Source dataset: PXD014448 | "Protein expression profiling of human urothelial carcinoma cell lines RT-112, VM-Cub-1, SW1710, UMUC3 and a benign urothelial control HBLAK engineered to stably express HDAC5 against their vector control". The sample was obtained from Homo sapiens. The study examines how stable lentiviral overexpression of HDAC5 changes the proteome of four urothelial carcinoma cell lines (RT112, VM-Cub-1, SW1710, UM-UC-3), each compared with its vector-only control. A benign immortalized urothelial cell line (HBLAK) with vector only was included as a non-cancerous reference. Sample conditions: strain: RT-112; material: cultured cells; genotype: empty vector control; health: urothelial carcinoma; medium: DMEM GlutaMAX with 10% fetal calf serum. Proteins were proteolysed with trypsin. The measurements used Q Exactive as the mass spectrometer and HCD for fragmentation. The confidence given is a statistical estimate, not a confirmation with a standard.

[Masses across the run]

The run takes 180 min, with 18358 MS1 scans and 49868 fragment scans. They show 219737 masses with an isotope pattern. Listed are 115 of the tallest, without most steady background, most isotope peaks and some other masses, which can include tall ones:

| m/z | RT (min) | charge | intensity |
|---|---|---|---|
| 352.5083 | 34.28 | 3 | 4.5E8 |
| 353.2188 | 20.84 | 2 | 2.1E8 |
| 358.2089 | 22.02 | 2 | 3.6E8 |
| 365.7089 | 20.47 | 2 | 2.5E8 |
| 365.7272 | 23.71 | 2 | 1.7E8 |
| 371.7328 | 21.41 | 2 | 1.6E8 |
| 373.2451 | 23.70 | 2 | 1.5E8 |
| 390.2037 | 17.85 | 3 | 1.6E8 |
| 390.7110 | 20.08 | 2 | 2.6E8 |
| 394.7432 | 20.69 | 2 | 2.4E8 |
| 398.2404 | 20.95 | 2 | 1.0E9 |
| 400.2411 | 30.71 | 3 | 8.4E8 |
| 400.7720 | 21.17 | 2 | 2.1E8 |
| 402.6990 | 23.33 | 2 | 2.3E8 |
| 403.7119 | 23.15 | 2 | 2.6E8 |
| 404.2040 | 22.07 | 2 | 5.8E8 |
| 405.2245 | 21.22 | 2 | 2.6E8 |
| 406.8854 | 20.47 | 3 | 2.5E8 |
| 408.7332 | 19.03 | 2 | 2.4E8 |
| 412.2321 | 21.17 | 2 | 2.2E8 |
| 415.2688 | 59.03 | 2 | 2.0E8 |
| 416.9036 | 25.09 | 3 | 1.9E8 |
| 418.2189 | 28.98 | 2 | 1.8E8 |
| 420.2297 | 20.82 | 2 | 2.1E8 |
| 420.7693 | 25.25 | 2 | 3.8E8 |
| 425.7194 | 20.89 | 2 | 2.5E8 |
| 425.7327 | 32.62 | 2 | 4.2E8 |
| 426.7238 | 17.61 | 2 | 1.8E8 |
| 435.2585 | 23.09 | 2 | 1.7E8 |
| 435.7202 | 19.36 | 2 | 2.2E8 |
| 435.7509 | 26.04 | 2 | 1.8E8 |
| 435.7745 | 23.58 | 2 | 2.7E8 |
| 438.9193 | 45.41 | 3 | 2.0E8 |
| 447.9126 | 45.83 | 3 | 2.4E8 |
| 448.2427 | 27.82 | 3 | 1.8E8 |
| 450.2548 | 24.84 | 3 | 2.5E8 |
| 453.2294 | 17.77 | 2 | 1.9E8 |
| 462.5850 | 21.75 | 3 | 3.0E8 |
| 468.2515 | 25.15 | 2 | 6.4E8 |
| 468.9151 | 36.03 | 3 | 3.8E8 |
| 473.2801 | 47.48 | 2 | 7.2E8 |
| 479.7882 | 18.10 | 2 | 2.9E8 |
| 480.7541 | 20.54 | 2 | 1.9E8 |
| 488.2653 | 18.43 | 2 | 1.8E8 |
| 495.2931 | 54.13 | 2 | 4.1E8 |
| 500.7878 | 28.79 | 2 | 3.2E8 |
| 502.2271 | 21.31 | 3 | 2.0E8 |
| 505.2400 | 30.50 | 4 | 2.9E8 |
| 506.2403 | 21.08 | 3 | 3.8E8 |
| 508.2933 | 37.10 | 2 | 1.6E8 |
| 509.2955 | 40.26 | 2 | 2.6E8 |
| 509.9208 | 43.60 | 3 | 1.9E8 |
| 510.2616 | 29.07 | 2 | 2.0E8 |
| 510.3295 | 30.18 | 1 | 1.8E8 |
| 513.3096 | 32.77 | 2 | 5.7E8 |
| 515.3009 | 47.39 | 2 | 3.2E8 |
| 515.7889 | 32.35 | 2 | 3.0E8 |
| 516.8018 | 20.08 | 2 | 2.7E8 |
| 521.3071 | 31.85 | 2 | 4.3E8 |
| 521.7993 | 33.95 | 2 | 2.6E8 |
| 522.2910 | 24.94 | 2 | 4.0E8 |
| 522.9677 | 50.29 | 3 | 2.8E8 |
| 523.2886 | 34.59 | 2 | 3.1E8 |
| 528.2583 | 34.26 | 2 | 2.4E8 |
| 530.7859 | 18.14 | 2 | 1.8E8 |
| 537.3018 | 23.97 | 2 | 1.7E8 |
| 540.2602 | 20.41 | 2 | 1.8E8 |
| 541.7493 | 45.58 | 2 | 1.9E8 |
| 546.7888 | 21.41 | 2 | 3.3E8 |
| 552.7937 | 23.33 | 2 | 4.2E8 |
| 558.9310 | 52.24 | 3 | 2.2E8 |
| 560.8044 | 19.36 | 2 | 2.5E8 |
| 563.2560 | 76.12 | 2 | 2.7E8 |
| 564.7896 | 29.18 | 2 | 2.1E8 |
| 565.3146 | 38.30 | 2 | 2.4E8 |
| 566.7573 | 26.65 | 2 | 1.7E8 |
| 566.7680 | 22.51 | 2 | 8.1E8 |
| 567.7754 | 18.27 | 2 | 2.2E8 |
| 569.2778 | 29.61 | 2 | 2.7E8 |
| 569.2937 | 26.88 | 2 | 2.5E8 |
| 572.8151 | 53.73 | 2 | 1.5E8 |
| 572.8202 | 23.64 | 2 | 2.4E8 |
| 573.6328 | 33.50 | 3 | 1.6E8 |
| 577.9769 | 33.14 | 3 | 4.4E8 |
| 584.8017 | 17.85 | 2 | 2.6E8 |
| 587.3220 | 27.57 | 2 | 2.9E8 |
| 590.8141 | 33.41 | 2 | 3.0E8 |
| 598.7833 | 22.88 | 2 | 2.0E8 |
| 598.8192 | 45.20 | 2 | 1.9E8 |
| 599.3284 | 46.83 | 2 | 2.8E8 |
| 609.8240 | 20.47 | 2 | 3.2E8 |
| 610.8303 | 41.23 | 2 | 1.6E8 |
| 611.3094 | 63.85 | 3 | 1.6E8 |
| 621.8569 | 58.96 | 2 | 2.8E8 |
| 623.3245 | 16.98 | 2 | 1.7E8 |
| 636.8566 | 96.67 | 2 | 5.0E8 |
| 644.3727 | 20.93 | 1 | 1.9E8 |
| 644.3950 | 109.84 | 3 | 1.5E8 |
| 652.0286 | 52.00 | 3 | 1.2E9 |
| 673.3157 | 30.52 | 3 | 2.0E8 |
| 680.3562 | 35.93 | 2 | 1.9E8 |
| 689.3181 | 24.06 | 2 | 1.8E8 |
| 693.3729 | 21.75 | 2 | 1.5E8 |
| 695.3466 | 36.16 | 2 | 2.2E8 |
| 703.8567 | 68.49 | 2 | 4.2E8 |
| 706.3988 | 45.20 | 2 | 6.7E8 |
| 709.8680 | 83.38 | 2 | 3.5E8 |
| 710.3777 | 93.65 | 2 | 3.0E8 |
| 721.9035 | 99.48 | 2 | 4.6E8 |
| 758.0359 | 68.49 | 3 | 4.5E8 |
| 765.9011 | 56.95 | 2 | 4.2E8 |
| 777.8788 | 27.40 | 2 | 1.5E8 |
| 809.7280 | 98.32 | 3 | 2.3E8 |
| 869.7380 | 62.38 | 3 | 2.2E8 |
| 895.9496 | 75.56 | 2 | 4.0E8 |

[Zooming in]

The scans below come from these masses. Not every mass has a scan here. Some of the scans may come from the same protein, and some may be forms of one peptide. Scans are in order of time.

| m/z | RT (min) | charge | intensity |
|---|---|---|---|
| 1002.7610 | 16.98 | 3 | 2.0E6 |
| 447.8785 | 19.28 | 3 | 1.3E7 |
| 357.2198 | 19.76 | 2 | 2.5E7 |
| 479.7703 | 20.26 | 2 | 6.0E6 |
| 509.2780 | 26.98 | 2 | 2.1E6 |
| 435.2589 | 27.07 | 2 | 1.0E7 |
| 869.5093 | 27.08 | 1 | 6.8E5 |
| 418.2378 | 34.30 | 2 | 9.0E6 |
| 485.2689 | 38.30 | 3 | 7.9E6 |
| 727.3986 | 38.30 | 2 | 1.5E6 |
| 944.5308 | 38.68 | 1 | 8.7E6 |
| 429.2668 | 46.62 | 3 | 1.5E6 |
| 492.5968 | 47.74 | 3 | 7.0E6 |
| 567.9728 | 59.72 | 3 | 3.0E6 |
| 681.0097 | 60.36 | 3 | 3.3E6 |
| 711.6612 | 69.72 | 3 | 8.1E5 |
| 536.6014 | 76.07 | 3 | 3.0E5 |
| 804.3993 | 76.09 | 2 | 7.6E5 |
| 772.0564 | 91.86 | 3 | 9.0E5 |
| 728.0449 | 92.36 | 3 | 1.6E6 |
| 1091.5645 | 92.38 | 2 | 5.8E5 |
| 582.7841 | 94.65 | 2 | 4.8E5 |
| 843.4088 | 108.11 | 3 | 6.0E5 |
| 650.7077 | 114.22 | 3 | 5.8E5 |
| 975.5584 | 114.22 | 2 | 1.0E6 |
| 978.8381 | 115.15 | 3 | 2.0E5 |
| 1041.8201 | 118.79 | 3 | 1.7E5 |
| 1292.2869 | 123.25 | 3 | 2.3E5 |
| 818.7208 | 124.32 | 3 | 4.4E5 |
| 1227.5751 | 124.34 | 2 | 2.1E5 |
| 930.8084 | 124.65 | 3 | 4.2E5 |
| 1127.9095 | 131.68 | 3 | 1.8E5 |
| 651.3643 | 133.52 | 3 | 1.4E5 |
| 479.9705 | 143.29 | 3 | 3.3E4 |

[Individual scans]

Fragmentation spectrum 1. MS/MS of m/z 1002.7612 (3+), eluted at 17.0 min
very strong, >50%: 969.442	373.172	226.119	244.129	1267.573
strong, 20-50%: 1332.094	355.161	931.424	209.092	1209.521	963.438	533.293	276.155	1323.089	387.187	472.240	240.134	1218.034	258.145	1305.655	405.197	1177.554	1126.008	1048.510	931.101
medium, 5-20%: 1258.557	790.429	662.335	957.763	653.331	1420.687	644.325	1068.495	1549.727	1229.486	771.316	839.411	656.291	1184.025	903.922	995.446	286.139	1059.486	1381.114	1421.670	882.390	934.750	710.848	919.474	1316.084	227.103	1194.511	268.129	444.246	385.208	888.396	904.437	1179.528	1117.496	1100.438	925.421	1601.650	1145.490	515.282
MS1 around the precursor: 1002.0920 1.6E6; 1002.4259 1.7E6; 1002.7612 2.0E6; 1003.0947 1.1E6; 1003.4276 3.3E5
Interpretation: unassigned

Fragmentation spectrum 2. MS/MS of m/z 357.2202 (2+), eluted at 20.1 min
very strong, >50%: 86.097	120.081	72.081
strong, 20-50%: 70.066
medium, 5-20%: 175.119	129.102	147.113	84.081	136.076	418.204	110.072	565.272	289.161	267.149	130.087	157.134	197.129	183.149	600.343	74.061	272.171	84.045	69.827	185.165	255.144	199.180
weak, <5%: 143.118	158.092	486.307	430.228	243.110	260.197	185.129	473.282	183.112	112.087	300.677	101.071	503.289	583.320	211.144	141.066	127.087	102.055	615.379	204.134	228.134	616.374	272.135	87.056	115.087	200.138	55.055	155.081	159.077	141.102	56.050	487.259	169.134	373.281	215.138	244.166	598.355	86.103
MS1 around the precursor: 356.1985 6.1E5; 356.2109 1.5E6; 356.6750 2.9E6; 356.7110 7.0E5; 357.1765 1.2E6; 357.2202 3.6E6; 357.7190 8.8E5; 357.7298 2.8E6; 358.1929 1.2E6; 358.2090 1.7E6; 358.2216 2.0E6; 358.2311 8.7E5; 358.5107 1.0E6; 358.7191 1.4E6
Interpretation: LAGSPIR
How sure: 45%
Could also be: LPKGNGK (5%)
Protein: MAP kinase-activating death domain protein (MADD, Q8WXG6), if the peptide is right
Annotated peaks for the leading candidate: P immonium = 70.066, L/I immonium = 86.097, R-NH3 immonium = 112.087, a2 = 157.134, y1-NH3 = 158.092, y1 = 175.119, b2 = 185.129, y4-NH3²⁺ = 228.134, y6²⁺ = 300.677, y6-NH3 = 583.320, y6 = 600.343

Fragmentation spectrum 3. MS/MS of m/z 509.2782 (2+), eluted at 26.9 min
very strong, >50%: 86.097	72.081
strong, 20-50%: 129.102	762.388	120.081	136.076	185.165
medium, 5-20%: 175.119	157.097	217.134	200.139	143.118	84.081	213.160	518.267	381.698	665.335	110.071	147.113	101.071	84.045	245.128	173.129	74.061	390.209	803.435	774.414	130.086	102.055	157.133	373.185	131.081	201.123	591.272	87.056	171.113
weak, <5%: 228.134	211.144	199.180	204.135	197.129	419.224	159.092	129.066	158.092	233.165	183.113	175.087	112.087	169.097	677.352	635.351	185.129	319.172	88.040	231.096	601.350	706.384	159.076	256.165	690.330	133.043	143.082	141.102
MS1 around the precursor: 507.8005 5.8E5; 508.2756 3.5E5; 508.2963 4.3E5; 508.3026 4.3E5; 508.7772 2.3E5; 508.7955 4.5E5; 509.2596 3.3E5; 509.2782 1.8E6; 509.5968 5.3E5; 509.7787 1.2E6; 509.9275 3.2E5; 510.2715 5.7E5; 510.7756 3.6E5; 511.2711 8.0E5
Interpretation: GVVPFQAGSR
How sure: 99%
Could also be: none in contention
Protein: Zinc finger CCCH-type antiviral protein 1 (ZC3HAV1, Q7Z2W4)
Annotated peaks: V immonium = 72.081, Q-NH3 immonium = 84.045, Q immonium = 101.071, R-NH3 immonium = 112.087, F immonium = 120.081, a2 = 129.102, b2 = 157.097, y1-NH3 = 158.092, y1 = 175.119, b3 = 256.165, y3 = 319.172, y4-NH3 = 373.185, y7²⁺ = 381.698, y4 = 390.209, y5 = 518.267, y6 = 665.335, y7 = 762.388

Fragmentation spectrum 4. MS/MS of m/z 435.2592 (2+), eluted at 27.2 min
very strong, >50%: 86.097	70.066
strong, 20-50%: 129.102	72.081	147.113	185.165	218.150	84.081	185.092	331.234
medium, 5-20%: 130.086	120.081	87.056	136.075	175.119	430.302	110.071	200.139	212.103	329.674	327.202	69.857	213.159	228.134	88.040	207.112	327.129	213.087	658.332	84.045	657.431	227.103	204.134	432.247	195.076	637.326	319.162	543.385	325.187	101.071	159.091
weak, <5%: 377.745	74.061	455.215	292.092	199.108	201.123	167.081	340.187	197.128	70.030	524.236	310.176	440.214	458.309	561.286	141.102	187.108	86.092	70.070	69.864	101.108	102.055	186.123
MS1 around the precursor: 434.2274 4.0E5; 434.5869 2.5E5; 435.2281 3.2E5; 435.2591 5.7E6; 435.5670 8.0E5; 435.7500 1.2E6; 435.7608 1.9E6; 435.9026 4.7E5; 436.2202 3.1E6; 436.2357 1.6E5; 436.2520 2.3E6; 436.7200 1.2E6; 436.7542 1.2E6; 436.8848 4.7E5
Interpretation: DPNIVIAK
How sure: 99%
Could also be: none in contention
Protein: Protein disulfide-isomerase A3 (PDIA3, P30101)
Annotated peaks: P immonium = 70.066, V immonium = 72.081, K-NH3 immonium = 84.081, L/I immonium = 86.097, N immonium = 87.056, a1 = 88.040, K immonium = 101.108, y1-H2O = 129.102, y1-NH3 = 130.086, y1 = 147.113, a2 = 185.092, int. IV-CO = 185.165, b2-H2O = 195.076, y2-H2O = 200.139, y2-NH3 = 201.123, int. PN = 212.103, b2 = 213.087, int. IV = 213.159, y2 = 218.150, int. NI = 228.134, int. PNI = 325.187, b3 = 327.129, int. NIV = 327.202, y3 = 331.234, y7²⁺ = 377.745, y4 = 430.302, b4 = 440.214, y5 = 543.385, y6 = 657.431

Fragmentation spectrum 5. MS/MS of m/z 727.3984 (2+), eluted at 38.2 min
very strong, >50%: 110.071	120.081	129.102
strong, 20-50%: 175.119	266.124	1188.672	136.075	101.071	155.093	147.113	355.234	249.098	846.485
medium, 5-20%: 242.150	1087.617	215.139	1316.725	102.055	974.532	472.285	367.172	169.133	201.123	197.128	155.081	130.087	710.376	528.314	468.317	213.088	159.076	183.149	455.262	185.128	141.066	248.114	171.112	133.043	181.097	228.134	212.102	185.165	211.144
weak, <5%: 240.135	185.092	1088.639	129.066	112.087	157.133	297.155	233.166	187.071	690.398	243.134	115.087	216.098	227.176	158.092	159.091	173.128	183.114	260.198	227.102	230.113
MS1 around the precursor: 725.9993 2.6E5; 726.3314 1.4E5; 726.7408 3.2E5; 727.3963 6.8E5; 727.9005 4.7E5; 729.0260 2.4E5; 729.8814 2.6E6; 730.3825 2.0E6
Interpretation: HQTLQGVAFPISR
How sure: 99%
Could also be: none in contention
Protein: Twinfilin-1 (TWF1, Q12792)
Annotated peaks: Q immonium = 101.071, H immonium = 110.071, R-NH3 immonium = 112.087, F immonium = 120.081, y1-NH3 = 158.092, int. VA = 171.112, int. IS-CO = 173.128, y1 = 175.119, int. IS-H2O = 183.114, int. PI-CO = 183.149, int. TL-H2O = 197.128, int. IS = 201.123, int. PI = 211.144, int. QT-H2O = 212.102, int. TL = 215.139, int. GVA = 228.134, int. QT = 230.113, int. LQ = 242.150, b2-H2O = 248.114, b2-NH3 = 249.098, b2 = 266.124, b3 = 367.172, y4-NH3 = 455.262, y4 = 472.285, y6 = 690.398, y8 = 846.485, y9 = 974.532, y10 = 1087.617, y11 = 1188.672, y12 = 1316.725

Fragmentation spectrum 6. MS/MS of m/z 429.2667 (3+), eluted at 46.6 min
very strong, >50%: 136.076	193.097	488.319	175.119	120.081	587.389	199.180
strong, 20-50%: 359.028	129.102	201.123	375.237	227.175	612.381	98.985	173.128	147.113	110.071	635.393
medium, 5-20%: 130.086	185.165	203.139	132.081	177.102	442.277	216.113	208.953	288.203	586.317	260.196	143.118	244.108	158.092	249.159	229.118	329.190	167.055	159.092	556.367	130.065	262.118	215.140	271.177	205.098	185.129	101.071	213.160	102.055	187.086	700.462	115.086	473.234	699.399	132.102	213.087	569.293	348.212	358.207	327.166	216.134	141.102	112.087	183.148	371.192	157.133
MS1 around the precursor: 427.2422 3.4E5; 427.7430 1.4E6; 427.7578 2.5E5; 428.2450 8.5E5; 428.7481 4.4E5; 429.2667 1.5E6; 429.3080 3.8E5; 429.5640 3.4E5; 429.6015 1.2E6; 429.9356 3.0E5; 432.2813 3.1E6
Interpretation: SKEQLLVLSLR
How sure: 98%
Could also be: none in contention
Protein: Inositol polyphosphate 4-phosphatase type II (INPP4B, O15327)
Annotated peaks: Q immonium = 101.071, E immonium = 102.055, R-NH3 immonium = 112.087, y1-NH3 = 158.092, y1 = 175.119, b2 = 216.134, y2-NH3 = 271.177, y2 = 288.203, b3-H2O = 327.166, y3-NH3 = 358.207, int. EQL = 371.192, y3 = 375.237, b4 = 473.234, y4 = 488.319, b5-NH3 = 569.293, b5 = 586.317, y5 = 587.389, b6 = 699.399, y6 = 700.462

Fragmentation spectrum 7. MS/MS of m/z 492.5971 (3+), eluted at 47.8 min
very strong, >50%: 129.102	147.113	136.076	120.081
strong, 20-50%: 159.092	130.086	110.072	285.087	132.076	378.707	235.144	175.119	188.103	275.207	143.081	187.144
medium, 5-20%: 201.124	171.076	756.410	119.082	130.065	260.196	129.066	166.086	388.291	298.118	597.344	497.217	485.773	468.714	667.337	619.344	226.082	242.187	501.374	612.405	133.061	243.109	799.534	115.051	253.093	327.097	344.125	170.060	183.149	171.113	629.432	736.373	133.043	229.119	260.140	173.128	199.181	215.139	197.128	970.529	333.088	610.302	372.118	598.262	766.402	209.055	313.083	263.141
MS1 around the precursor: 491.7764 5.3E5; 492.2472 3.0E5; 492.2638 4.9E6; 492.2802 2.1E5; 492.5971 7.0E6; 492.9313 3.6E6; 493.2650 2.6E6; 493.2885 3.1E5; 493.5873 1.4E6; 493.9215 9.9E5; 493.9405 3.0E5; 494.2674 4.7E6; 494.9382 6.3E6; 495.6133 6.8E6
Interpretation: NTWDC(cam)GLQILKK
How sure: 95%
Could also be: none in contention
Protein: Tricarboxylate transport protein, mitochondrial (SLC25A1, P53007)
Annotated peaks: y1-H2O = 129.102, y1-NH3 = 130.086, C(cam) immonium = 133.043, y1 = 147.113, W immonium = 159.092, a2 = 188.103, y2 = 275.207, int. DC(cam)G = 333.088, y3 = 388.291, y4 = 501.374, y5-NH3 = 612.405, y5 = 629.432, y7 = 799.534

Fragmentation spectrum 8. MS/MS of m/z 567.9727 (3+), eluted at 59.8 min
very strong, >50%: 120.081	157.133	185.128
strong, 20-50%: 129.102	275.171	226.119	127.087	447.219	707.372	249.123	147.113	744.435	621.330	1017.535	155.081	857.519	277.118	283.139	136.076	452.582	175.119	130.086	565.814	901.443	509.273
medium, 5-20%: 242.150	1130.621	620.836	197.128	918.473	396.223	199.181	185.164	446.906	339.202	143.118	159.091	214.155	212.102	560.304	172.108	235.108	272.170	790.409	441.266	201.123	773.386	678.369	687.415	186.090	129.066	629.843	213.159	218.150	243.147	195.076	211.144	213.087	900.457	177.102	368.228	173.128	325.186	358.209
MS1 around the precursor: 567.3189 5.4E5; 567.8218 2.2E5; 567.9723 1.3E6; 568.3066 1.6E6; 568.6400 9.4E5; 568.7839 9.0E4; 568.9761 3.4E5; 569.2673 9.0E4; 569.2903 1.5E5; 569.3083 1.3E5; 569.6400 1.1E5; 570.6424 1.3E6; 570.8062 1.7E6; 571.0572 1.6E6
Interpretation: (cam)-LAGPQLVQMFIGDGAK
How sure: 35%
Could also be: LAGPQLVQM(cam)FIGDGAK (30%)
Protein: 26S proteasome regulatory subunit 6A (PSMC3, P17980), if the peptide is right
Annotated peaks for the leading candidate: F immonium = 120.081, y1-H2O = 129.102, y1-NH3 = 130.086, a1 = 143.118, y1 = 147.113, y2-NH3 = 201.123, a2 = 214.155, y2 = 218.150, int. AGP = 226.119, b2 = 242.150, y3 = 275.171, int. GPQ = 283.139, int. PQL = 339.202, a4 = 368.228, b4 = 396.223, y5 = 447.219, y6 = 560.304, y7 = 707.372

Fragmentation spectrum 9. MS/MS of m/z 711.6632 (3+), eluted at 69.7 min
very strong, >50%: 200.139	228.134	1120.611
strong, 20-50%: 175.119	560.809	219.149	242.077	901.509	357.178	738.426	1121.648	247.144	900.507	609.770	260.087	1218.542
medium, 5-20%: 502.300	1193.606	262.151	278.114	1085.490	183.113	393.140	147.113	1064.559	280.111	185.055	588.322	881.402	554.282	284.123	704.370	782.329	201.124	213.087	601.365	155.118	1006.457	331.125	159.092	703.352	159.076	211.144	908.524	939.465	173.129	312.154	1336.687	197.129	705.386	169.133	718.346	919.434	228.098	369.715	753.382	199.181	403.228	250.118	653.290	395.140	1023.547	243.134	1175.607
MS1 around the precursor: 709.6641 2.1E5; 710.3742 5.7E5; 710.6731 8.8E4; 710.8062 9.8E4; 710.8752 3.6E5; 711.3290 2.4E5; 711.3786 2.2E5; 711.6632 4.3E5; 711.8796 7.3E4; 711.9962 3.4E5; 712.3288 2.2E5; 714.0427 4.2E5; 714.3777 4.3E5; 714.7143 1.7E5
Interpretation: no peptide assigned

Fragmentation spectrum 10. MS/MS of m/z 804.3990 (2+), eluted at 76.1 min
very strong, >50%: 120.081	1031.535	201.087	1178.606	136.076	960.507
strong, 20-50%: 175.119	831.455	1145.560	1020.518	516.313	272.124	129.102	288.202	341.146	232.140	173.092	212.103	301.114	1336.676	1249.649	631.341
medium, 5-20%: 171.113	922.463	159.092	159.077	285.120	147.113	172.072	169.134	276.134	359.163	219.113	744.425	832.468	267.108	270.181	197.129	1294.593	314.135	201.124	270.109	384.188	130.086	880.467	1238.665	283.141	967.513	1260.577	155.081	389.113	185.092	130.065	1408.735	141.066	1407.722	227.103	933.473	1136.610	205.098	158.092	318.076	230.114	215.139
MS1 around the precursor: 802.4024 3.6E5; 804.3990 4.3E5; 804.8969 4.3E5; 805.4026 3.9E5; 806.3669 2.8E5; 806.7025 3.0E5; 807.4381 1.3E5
Interpretation: AEASAFAESIDVELR
How sure: 99%
Could also be: none in contention
Protein: Periplakin (PPL, O60437)
Annotated peaks: F immonium = 120.081, int. AS-H2O = 141.066, y1-NH3 = 158.092, int. AS = 159.077, a2 = 173.092, y1 = 175.119, b2 = 201.087, int. SI = 201.124, int. ASA-H2O = 212.103, int. AF = 219.113, int. ASA = 230.114, b3 = 272.124, y2 = 288.202, b4-H2O = 341.146, y4 = 516.313, y5 = 631.341, y6 = 744.425, y7 = 831.455, y8 = 960.507, y9 = 1031.535, y10 = 1178.606, y11 = 1249.649, y12 = 1336.676, y13 = 1407.722, y13 13C = 1408.735

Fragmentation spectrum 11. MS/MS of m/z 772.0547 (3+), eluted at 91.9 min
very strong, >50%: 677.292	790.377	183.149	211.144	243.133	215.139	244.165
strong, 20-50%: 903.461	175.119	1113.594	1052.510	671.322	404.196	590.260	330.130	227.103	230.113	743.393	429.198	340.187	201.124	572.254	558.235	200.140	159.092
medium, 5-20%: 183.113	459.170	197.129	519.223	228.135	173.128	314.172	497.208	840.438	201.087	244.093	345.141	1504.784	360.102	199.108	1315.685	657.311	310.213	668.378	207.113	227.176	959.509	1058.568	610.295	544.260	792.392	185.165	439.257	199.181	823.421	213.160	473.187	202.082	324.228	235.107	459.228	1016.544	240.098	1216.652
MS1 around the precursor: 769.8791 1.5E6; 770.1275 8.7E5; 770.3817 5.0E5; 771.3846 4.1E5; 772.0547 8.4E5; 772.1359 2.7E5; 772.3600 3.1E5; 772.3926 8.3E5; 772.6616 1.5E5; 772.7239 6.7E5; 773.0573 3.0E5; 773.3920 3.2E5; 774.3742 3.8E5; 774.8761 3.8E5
Interpretation: IEDDVVVTQDSPLILSADC(cam)PK
How sure: 99%
Could also be: none in contention
Protein: Xaa-Pro aminopeptidase 3 (XPNPEP3, Q9NQH7)
Annotated peaks: a2 = 215.139, b2 = 243.133, y2 = 244.165, int. DVV = 314.172, int. PLI = 324.228, int. DDV = 330.130, int. TQD = 345.141, int. EDD = 360.102, y3 = 404.196, int. DDVV = 429.198, int. EDDV = 459.170, b4 = 473.187, y4 = 519.223, a5 = 544.260, b5 = 572.254, y5 = 590.260, b6 = 671.322, y6 = 677.292, y7 = 790.377, y8 = 903.461, y9 = 1016.544, y10 = 1113.594

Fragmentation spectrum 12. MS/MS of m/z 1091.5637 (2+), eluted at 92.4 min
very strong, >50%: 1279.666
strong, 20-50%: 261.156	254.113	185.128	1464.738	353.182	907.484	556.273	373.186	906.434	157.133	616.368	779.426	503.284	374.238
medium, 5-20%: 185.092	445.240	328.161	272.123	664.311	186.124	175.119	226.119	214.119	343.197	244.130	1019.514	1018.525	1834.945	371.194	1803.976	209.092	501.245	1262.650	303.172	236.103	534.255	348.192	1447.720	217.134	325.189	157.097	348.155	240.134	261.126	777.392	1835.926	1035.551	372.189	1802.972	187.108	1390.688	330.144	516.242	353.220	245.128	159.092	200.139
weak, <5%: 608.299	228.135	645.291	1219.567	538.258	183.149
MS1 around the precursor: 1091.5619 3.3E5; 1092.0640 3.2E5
Interpretation: ALYPSSVGQPFQGAYLEINK
How sure: 99%
Could also be: none in contention
Protein: Unconventional myosin-Ib (MYO1B, O43795)
Annotated peaks: int. VG = 157.097, a2 = 157.133, int. PS = 185.092, b2 = 185.128, int. SV = 187.108, int. IN-CO = 200.139, int. PF-CO = 217.134, int. QP = 226.119, int. IN = 228.135, y2-NH3 = 244.130, int. PF = 245.128, int. PSS-H2O = 254.113, y2 = 261.156, int. PSS = 272.123, int. YPS-H2O = 330.144, int. YPS = 348.155, b3 = 348.192, int. PSSV = 371.194, int. SVGQ = 372.189, int. QPF = 373.186, y3 = 374.238, b4 = 445.240, int. QPFQ = 501.245, y4 = 503.284, int. PSSVGQ = 556.273, y5 = 616.368, int. PFQGAY = 664.311, y6 = 779.426, y8 = 907.484, y9-NH3 = 1018.525, y9 = 1035.551, y11-NH3 = 1262.650, y11 = 1279.666, y12-NH3 = 1390.688, y13-NH3 = 1447.720, y13 = 1464.738, y17 = 1834.945

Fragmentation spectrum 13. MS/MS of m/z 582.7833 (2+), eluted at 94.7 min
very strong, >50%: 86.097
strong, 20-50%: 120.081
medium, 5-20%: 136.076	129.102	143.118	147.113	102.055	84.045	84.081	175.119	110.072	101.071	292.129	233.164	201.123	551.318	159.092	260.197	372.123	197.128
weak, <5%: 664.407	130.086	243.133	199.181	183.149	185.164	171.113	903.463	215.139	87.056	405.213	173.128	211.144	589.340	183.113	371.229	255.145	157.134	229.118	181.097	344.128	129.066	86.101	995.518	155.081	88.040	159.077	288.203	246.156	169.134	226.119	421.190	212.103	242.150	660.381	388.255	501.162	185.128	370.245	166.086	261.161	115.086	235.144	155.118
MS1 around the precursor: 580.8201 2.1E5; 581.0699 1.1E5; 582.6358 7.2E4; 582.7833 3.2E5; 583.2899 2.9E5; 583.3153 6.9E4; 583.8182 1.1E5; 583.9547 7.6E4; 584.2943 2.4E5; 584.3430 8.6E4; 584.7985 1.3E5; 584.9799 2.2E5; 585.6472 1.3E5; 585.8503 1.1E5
Interpretation: C(pyrocam)DLEIYQLK
How sure: 70%
Could also be: none in contention
Protein: Periplakin (PPL, O60437), if the peptide is right
Annotated peaks: E-H2O immonium = 84.045, K-NH3 immonium = 84.081, L/I immonium = 86.097, D immonium = 88.040, Q immonium = 101.071, E immonium = 102.055, y1-H2O = 129.102, y1-NH3 = 130.086, Y immonium = 136.076, y1 = 147.113, int. DL-CO = 201.123, int. LE-CO = 215.139, int. DL = 229.118, int. QL = 242.150, int. LE = 243.133, y2 = 260.197, int. YQ = 292.129, a3 = 344.128, y3-H2O = 370.245, y3-NH3 = 371.229, b3 = 372.123, y3 = 388.255, int. IYQ = 405.213, b4 = 501.162, y4 = 551.318, y5 = 664.407

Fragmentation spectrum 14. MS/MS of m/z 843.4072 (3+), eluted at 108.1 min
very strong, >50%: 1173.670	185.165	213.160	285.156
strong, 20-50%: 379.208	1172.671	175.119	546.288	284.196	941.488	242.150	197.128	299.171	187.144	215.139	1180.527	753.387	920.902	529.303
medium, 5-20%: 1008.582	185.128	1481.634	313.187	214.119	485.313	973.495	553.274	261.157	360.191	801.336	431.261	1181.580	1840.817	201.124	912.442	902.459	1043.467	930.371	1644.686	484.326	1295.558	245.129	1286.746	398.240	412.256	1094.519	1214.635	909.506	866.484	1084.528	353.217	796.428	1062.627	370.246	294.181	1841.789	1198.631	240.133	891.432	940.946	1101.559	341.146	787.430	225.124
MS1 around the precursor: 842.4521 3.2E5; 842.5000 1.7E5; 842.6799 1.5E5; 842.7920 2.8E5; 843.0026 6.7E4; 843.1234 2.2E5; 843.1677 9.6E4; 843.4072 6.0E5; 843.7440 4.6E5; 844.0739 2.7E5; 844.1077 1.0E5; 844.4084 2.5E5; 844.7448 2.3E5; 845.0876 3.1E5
Interpretation: VIALQYPVYWDHLEFC(cam)DGFR
How sure: 99%
Could also be: none in contention
Protein: Maspardin (SPG21, Q9NZD8)
Annotated peaks: y1 = 175.119, a2 = 185.165, b2 = 213.160, b3 = 284.196, int. ALQ = 313.187, int. YPV = 360.191, y3 = 379.208, y6 = 801.336, y14²⁺ = 920.902, y7 = 930.371, y8 = 1043.467, y9 = 1180.527, y10 = 1295.558, y11 = 1481.634, y12 = 1644.686, y14 = 1840.817

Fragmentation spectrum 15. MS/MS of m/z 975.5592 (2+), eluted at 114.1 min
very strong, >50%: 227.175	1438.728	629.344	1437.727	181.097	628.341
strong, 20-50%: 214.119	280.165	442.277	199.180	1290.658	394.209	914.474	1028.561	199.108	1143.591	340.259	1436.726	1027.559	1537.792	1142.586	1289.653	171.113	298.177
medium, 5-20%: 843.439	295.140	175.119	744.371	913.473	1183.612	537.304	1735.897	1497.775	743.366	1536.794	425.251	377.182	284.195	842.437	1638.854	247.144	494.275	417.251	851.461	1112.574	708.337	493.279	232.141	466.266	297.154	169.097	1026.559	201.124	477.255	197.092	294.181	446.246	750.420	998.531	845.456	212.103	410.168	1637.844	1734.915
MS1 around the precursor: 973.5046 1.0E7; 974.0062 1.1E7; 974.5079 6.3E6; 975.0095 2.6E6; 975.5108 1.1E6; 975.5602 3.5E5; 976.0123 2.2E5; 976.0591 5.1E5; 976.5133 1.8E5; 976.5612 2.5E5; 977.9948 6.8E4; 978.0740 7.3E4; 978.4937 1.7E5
Interpretation: ILIIGGSIANFTNVAATFK
How sure: 99%
Could also be: none in contention
Protein: ATP-citrate synthase (ACLY, P53396)
Annotated peaks: a2 = 199.180, b2 = 227.175, y2 = 294.181, b3 = 340.259, y4 = 466.266, y5 = 537.304, y7 = 750.420, y8 = 851.461, y9 = 998.531, y10 = 1112.574, y11 = 1183.612, y15 = 1497.775

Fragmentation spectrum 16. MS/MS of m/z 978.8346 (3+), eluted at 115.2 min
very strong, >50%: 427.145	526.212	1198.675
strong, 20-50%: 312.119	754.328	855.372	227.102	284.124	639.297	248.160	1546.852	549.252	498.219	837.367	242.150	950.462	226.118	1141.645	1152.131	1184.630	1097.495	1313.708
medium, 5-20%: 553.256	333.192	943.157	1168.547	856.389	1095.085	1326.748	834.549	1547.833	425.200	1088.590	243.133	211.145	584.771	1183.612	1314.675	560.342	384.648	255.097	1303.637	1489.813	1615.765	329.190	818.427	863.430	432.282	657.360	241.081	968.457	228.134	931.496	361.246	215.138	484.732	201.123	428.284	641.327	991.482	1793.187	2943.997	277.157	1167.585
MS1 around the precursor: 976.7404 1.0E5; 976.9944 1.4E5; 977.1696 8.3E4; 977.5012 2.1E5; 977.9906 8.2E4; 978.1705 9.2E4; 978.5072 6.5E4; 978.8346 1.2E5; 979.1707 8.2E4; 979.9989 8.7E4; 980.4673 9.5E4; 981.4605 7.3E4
Interpretation: TMEGDVLDTLEALGYKGPLLEEQALTK
How sure: 90%
Could also be: none in contention
Protein: Protein FAM98B (FAM98B, Q52LJ0)
Annotated peaks: y2 = 248.160, y3 = 361.246, y4 = 432.282, y5 = 560.342, y7 = 818.427, y8 = 931.496, y20²⁺ = 1095.085, y10 = 1141.645, y11 = 1198.675, y12 = 1326.748, y13 = 1489.813, y14 = 1546.852

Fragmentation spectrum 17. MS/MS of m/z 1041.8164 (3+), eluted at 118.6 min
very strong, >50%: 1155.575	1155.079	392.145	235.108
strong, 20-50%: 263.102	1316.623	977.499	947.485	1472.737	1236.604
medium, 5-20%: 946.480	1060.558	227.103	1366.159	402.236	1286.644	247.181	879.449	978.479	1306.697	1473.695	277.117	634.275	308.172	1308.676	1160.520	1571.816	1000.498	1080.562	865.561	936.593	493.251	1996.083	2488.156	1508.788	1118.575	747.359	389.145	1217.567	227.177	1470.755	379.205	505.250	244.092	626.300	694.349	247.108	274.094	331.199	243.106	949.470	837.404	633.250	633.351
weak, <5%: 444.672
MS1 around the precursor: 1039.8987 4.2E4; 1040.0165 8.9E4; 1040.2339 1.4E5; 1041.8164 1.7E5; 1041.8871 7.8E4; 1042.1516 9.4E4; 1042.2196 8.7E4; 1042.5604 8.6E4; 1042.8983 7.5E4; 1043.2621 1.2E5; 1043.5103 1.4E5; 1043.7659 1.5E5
Interpretation: not identified

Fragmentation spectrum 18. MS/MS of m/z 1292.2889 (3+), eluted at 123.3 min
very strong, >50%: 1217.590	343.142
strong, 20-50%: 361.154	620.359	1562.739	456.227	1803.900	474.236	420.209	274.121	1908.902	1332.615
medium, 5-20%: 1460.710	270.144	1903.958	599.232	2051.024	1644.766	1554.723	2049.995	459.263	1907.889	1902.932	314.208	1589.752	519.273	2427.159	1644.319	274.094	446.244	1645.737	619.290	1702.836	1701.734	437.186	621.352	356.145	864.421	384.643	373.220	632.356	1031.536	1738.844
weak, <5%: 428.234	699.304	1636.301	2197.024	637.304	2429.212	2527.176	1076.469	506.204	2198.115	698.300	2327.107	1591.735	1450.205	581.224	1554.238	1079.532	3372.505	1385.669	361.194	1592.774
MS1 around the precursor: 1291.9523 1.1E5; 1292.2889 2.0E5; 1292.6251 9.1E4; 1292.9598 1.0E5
Interpretation: LC(cam)SIIYPEENEVTEFFVTLEKDPQQEDFLQGR isolated at M+1
How sure: 50%
Could also be: LC(cam)SIIYPEEN(deam)EVTEFFVTLEKDPQQEDFLQGR (25%)
Protein: E3 ubiquitin-protein ligase UBR4 (UBR4, Q5T4S7), if the peptide is right
Annotated peaks for the leading candidate: b2 = 274.121, int. SII = 314.208, b3-H2O = 343.142, int. PEE = 356.145, b3 = 361.154, a4 = 446.244, b4-H2O = 456.227, b4 = 474.236, int. PEENE = 599.232, int. PEENEV = 698.300, int. PEENEV 13C = 699.304, y7 = 864.421, y10 = 1217.590, y11 = 1332.615, y12 = 1460.710, y26-NH3²⁺ = 1554.238, y26²⁺ = 1562.739, y13 = 1589.752, y14 = 1702.836, y20 = 2427.159

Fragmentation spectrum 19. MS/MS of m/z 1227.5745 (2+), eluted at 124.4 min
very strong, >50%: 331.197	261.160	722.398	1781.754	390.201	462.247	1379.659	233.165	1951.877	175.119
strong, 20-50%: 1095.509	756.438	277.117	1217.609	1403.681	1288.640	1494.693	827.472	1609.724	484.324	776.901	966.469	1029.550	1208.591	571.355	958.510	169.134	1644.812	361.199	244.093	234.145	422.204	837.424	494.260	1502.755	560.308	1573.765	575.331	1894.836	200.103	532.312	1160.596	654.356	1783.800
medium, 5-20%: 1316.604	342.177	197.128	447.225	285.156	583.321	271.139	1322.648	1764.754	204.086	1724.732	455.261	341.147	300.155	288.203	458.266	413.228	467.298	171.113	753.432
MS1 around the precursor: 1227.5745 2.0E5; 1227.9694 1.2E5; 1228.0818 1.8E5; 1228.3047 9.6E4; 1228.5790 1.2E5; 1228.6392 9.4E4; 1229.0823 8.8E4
Interpretation: IFELGLGDDDGNLEEDFITWR
How sure: 99%
Could also be: none in contention
Protein: NADPH--cytochrome P450 reductase (POR, P16435)
Annotated peaks: int. LG = 171.113, y1 = 175.119, a2 = 233.165, b2 = 261.160, int. FE = 277.117, int. GNL = 285.156, int. ELG = 300.155, y2 = 361.199, b3 = 390.201, int. FELG = 447.225, y3 = 462.247, a5 = 532.312, b5 = 560.308, y4 = 575.331, y5 = 722.398, y6 = 837.424, y7 = 966.469, y8 = 1095.509, y9 = 1208.591, y10 = 1322.648, y11 = 1379.659, y12 = 1494.693, y13 = 1609.724, y14 = 1724.732, y15-NH3 = 1764.754, y15 = 1781.754, y16 = 1894.836, y17 = 1951.877

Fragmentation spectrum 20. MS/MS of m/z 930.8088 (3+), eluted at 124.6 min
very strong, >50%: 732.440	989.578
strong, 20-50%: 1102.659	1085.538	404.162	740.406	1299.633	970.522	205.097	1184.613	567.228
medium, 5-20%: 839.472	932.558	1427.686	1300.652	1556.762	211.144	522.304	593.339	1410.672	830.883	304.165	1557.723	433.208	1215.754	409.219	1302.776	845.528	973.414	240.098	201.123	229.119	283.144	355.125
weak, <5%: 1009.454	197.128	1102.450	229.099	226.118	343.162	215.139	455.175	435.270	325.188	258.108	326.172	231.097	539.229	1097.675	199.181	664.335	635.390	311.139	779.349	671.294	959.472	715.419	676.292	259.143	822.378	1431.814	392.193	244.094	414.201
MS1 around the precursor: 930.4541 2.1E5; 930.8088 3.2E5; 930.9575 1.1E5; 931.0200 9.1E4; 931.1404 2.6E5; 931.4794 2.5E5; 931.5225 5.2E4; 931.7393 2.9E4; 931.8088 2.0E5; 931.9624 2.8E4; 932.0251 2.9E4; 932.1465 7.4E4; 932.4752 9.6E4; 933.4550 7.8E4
Interpretation: C(pyrocam)LFYYKDEKEESILGSIPLLSFR
How sure: 70%
Could also be: none in contention
Protein: Pleckstrin homology domain-containing family A member 6 (PLEKHA6, Q9Y2H5), if the peptide is right
Annotated peaks: int. SI = 201.123, int. IP = 211.144, a2 = 229.099, int. FY-CO = 283.144, int. FY = 311.139, y3-NH3 = 392.193, b3 = 404.162, y3 = 409.219, y4 = 522.304, a4 = 539.229, b4 = 567.228, y5 = 635.390, b10-H2O²⁺ = 671.294, y6-NH3 = 715.419, y6 = 732.440, y7 = 845.528, y8 = 932.558, b7 = 973.414, y9 = 989.578, b8 = 1102.450, y10 = 1102.659, y11 = 1215.754, b22-H2O²⁺ = 1299.633, y12 = 1302.776, y13 = 1431.814

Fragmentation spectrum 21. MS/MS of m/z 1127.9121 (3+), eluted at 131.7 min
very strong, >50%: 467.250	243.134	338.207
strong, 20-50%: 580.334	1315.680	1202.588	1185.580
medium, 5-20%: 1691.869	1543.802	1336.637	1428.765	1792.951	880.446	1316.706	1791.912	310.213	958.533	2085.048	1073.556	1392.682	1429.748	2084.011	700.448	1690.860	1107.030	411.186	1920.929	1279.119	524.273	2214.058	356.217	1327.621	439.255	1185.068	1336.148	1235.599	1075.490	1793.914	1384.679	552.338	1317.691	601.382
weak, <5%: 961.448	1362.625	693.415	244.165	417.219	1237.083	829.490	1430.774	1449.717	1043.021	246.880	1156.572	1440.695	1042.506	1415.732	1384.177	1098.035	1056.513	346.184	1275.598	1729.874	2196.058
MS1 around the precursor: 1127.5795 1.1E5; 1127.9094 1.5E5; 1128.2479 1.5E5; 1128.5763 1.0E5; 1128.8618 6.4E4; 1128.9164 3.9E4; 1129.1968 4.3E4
Interpretation: Q(deam)ILEILNSTGVEYETFDILEDEEVRQGLK
How sure: 90%
Could also be: none in contention
Protein: Glutaredoxin-3 (GLRX3, O76003)
Annotated peaks: b2 = 243.134, b3-H2O = 338.207, b3 = 356.217, b4-H2O = 467.250, b5-H2O = 580.334, y5 = 601.382, b6-H2O = 693.415, y6 = 700.448, y7 = 829.490, y8 = 958.533, y17²⁺ = 1042.506, y9-NH3 = 1056.513, y9 = 1073.556, y18-H2O²⁺ = 1098.035, y18²⁺ = 1107.030, y19²⁺ = 1156.572, y20²⁺ = 1185.068, y10-NH3 = 1185.580, y10 = 1202.588, y21²⁺ = 1235.599, y22²⁺ = 1279.119, y11 = 1315.680, y23-NH3²⁺ = 1327.621, y23²⁺ = 1336.148, y24-NH3²⁺ = 1384.177, y24-NH3²⁺ 13C = 1384.679, y24²⁺ = 1392.682, y12 = 1428.765, y25-NH3²⁺ = 1440.695, y13 = 1543.802, y14 = 1690.860, y14 13C = 1691.869, y15 = 1791.912, y16 = 1920.929, y17 = 2084.011, y18-NH3 = 2196.058

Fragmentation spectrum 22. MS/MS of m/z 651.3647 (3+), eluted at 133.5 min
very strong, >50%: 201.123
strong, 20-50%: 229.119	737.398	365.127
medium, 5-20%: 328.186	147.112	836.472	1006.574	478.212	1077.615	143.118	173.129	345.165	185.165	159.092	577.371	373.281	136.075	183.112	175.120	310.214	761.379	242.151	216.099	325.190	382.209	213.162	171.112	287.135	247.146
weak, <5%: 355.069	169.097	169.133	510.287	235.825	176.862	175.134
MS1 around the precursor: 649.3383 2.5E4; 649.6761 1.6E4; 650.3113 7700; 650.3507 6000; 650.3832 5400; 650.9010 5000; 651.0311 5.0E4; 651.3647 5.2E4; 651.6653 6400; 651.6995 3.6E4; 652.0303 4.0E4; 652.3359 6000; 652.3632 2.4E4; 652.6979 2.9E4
Interpretation: DIVFSQALAGLVC(cam)GFIIK isolated at M+1
How sure: 99%
Could also be: none in contention
Protein: Inositol polyphosphate 4-phosphatase type II (INPP4B, O15327)
Annotated peaks: int. GL-CO = 143.118, y1 = 147.112, int. GL = 171.112, int. IV-CO = 185.165, a2 = 201.123, int. IV = 213.162, int. SQ = 216.099, b2 = 229.119, int. LAG = 242.151, int. VF = 247.146, int. SQA = 287.135, b3 = 328.186, int. C(cam)GF = 365.127, y3 = 373.281, int. C(cam)GFI = 478.212, y5 = 577.371, y6 = 737.398, b7 = 761.379, y7 = 836.472, y9 = 1006.574, y10 = 1077.615

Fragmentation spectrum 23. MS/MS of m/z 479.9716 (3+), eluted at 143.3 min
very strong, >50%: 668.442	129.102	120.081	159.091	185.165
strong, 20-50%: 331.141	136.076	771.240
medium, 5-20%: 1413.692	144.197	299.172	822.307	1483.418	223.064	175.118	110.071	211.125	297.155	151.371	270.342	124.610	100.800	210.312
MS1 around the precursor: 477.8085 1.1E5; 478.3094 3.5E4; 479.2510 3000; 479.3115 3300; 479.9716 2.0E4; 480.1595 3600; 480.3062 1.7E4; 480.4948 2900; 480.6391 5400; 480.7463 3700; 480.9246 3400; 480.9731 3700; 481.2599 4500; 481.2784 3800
Interpretation: no peptide assigned

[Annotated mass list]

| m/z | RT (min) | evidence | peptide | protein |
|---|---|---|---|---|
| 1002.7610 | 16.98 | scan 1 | not assigned | - |
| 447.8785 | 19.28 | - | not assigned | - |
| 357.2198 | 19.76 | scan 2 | LAGSPIR (only a guess) | MADD, if the peptide is right |
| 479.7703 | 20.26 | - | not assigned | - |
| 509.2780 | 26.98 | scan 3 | GVVPFQAGSR | ZC3HAV1 |
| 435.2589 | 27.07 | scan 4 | DPNIVIAK | PDIA3 |
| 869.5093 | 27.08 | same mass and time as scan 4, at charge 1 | DPNIVIAK | PDIA3 |
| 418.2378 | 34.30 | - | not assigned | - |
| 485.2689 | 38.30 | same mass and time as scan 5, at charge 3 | HQTLQGVAFPISR | TWF1 |
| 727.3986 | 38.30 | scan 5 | HQTLQGVAFPISR | TWF1 |
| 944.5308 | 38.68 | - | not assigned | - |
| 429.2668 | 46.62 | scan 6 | SKEQLLVLSLR | INPP4B |
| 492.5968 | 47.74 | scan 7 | NTWDC(cam)GLQILKK | SLC25A1 |
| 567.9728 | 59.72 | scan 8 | (cam)-LAGPQLVQMFIGDGAK (only a guess) | PSMC3, if the peptide is right |
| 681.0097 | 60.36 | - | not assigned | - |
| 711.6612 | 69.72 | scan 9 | not assigned | - |
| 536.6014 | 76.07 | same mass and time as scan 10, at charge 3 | AEASAFAESIDVELR | PPL |
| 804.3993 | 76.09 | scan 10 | AEASAFAESIDVELR | PPL |
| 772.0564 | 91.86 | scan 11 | IEDDVVVTQDSPLILSADC(cam)PK | XPNPEP3 |
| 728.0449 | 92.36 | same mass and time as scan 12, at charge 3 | ALYPSSVGQPFQGAYLEINK | MYO1B |
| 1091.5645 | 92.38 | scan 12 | ALYPSSVGQPFQGAYLEINK | MYO1B |
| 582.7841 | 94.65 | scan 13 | C(pyrocam)DLEIYQLK (uncertain) | PPL, if the peptide is right |
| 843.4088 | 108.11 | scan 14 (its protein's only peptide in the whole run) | VIALQYPVYWDHLEFC(cam)DGFR | SPG21 (rests on one peptide) |
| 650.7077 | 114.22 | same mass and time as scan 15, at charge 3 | ILIIGGSIANFTNVAATFK | ACLY |
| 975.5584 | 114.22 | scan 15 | ILIIGGSIANFTNVAATFK | ACLY |
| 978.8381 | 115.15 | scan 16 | TMEGDVLDTLEALGYKGPLLEEQALTK | FAM98B |
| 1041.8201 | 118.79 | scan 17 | not assigned | - |
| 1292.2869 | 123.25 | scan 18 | LC(cam)SIIYPEENEVTEFFVTLEKDPQQEDFLQGR isolated at M+1 (uncertain) | UBR4, if the peptide is right |
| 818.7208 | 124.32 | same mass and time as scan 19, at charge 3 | IFELGLGDDDGNLEEDFITWR | POR |
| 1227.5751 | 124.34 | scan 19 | IFELGLGDDDGNLEEDFITWR | POR |
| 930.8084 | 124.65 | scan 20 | C(pyrocam)LFYYKDEKEESILGSIPLLSFR (uncertain) | PLEKHA6, if the peptide is right |
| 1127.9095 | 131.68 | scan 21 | Q(deam)ILEILNSTGVEYETFDILEDEEVRQGLK | GLRX3 |
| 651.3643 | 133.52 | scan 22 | DIVFSQALAGLVC(cam)GFIIK isolated at M+1 | INPP4B |
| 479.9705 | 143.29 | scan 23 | not assigned | - |

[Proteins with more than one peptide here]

- Scans 6 and 22: 2 peptides of Inositol polyphosphate 4-phosphatase type II (INPP4B, O15327). These scans cover residues 158-168 and 625-642 of its 924 residues.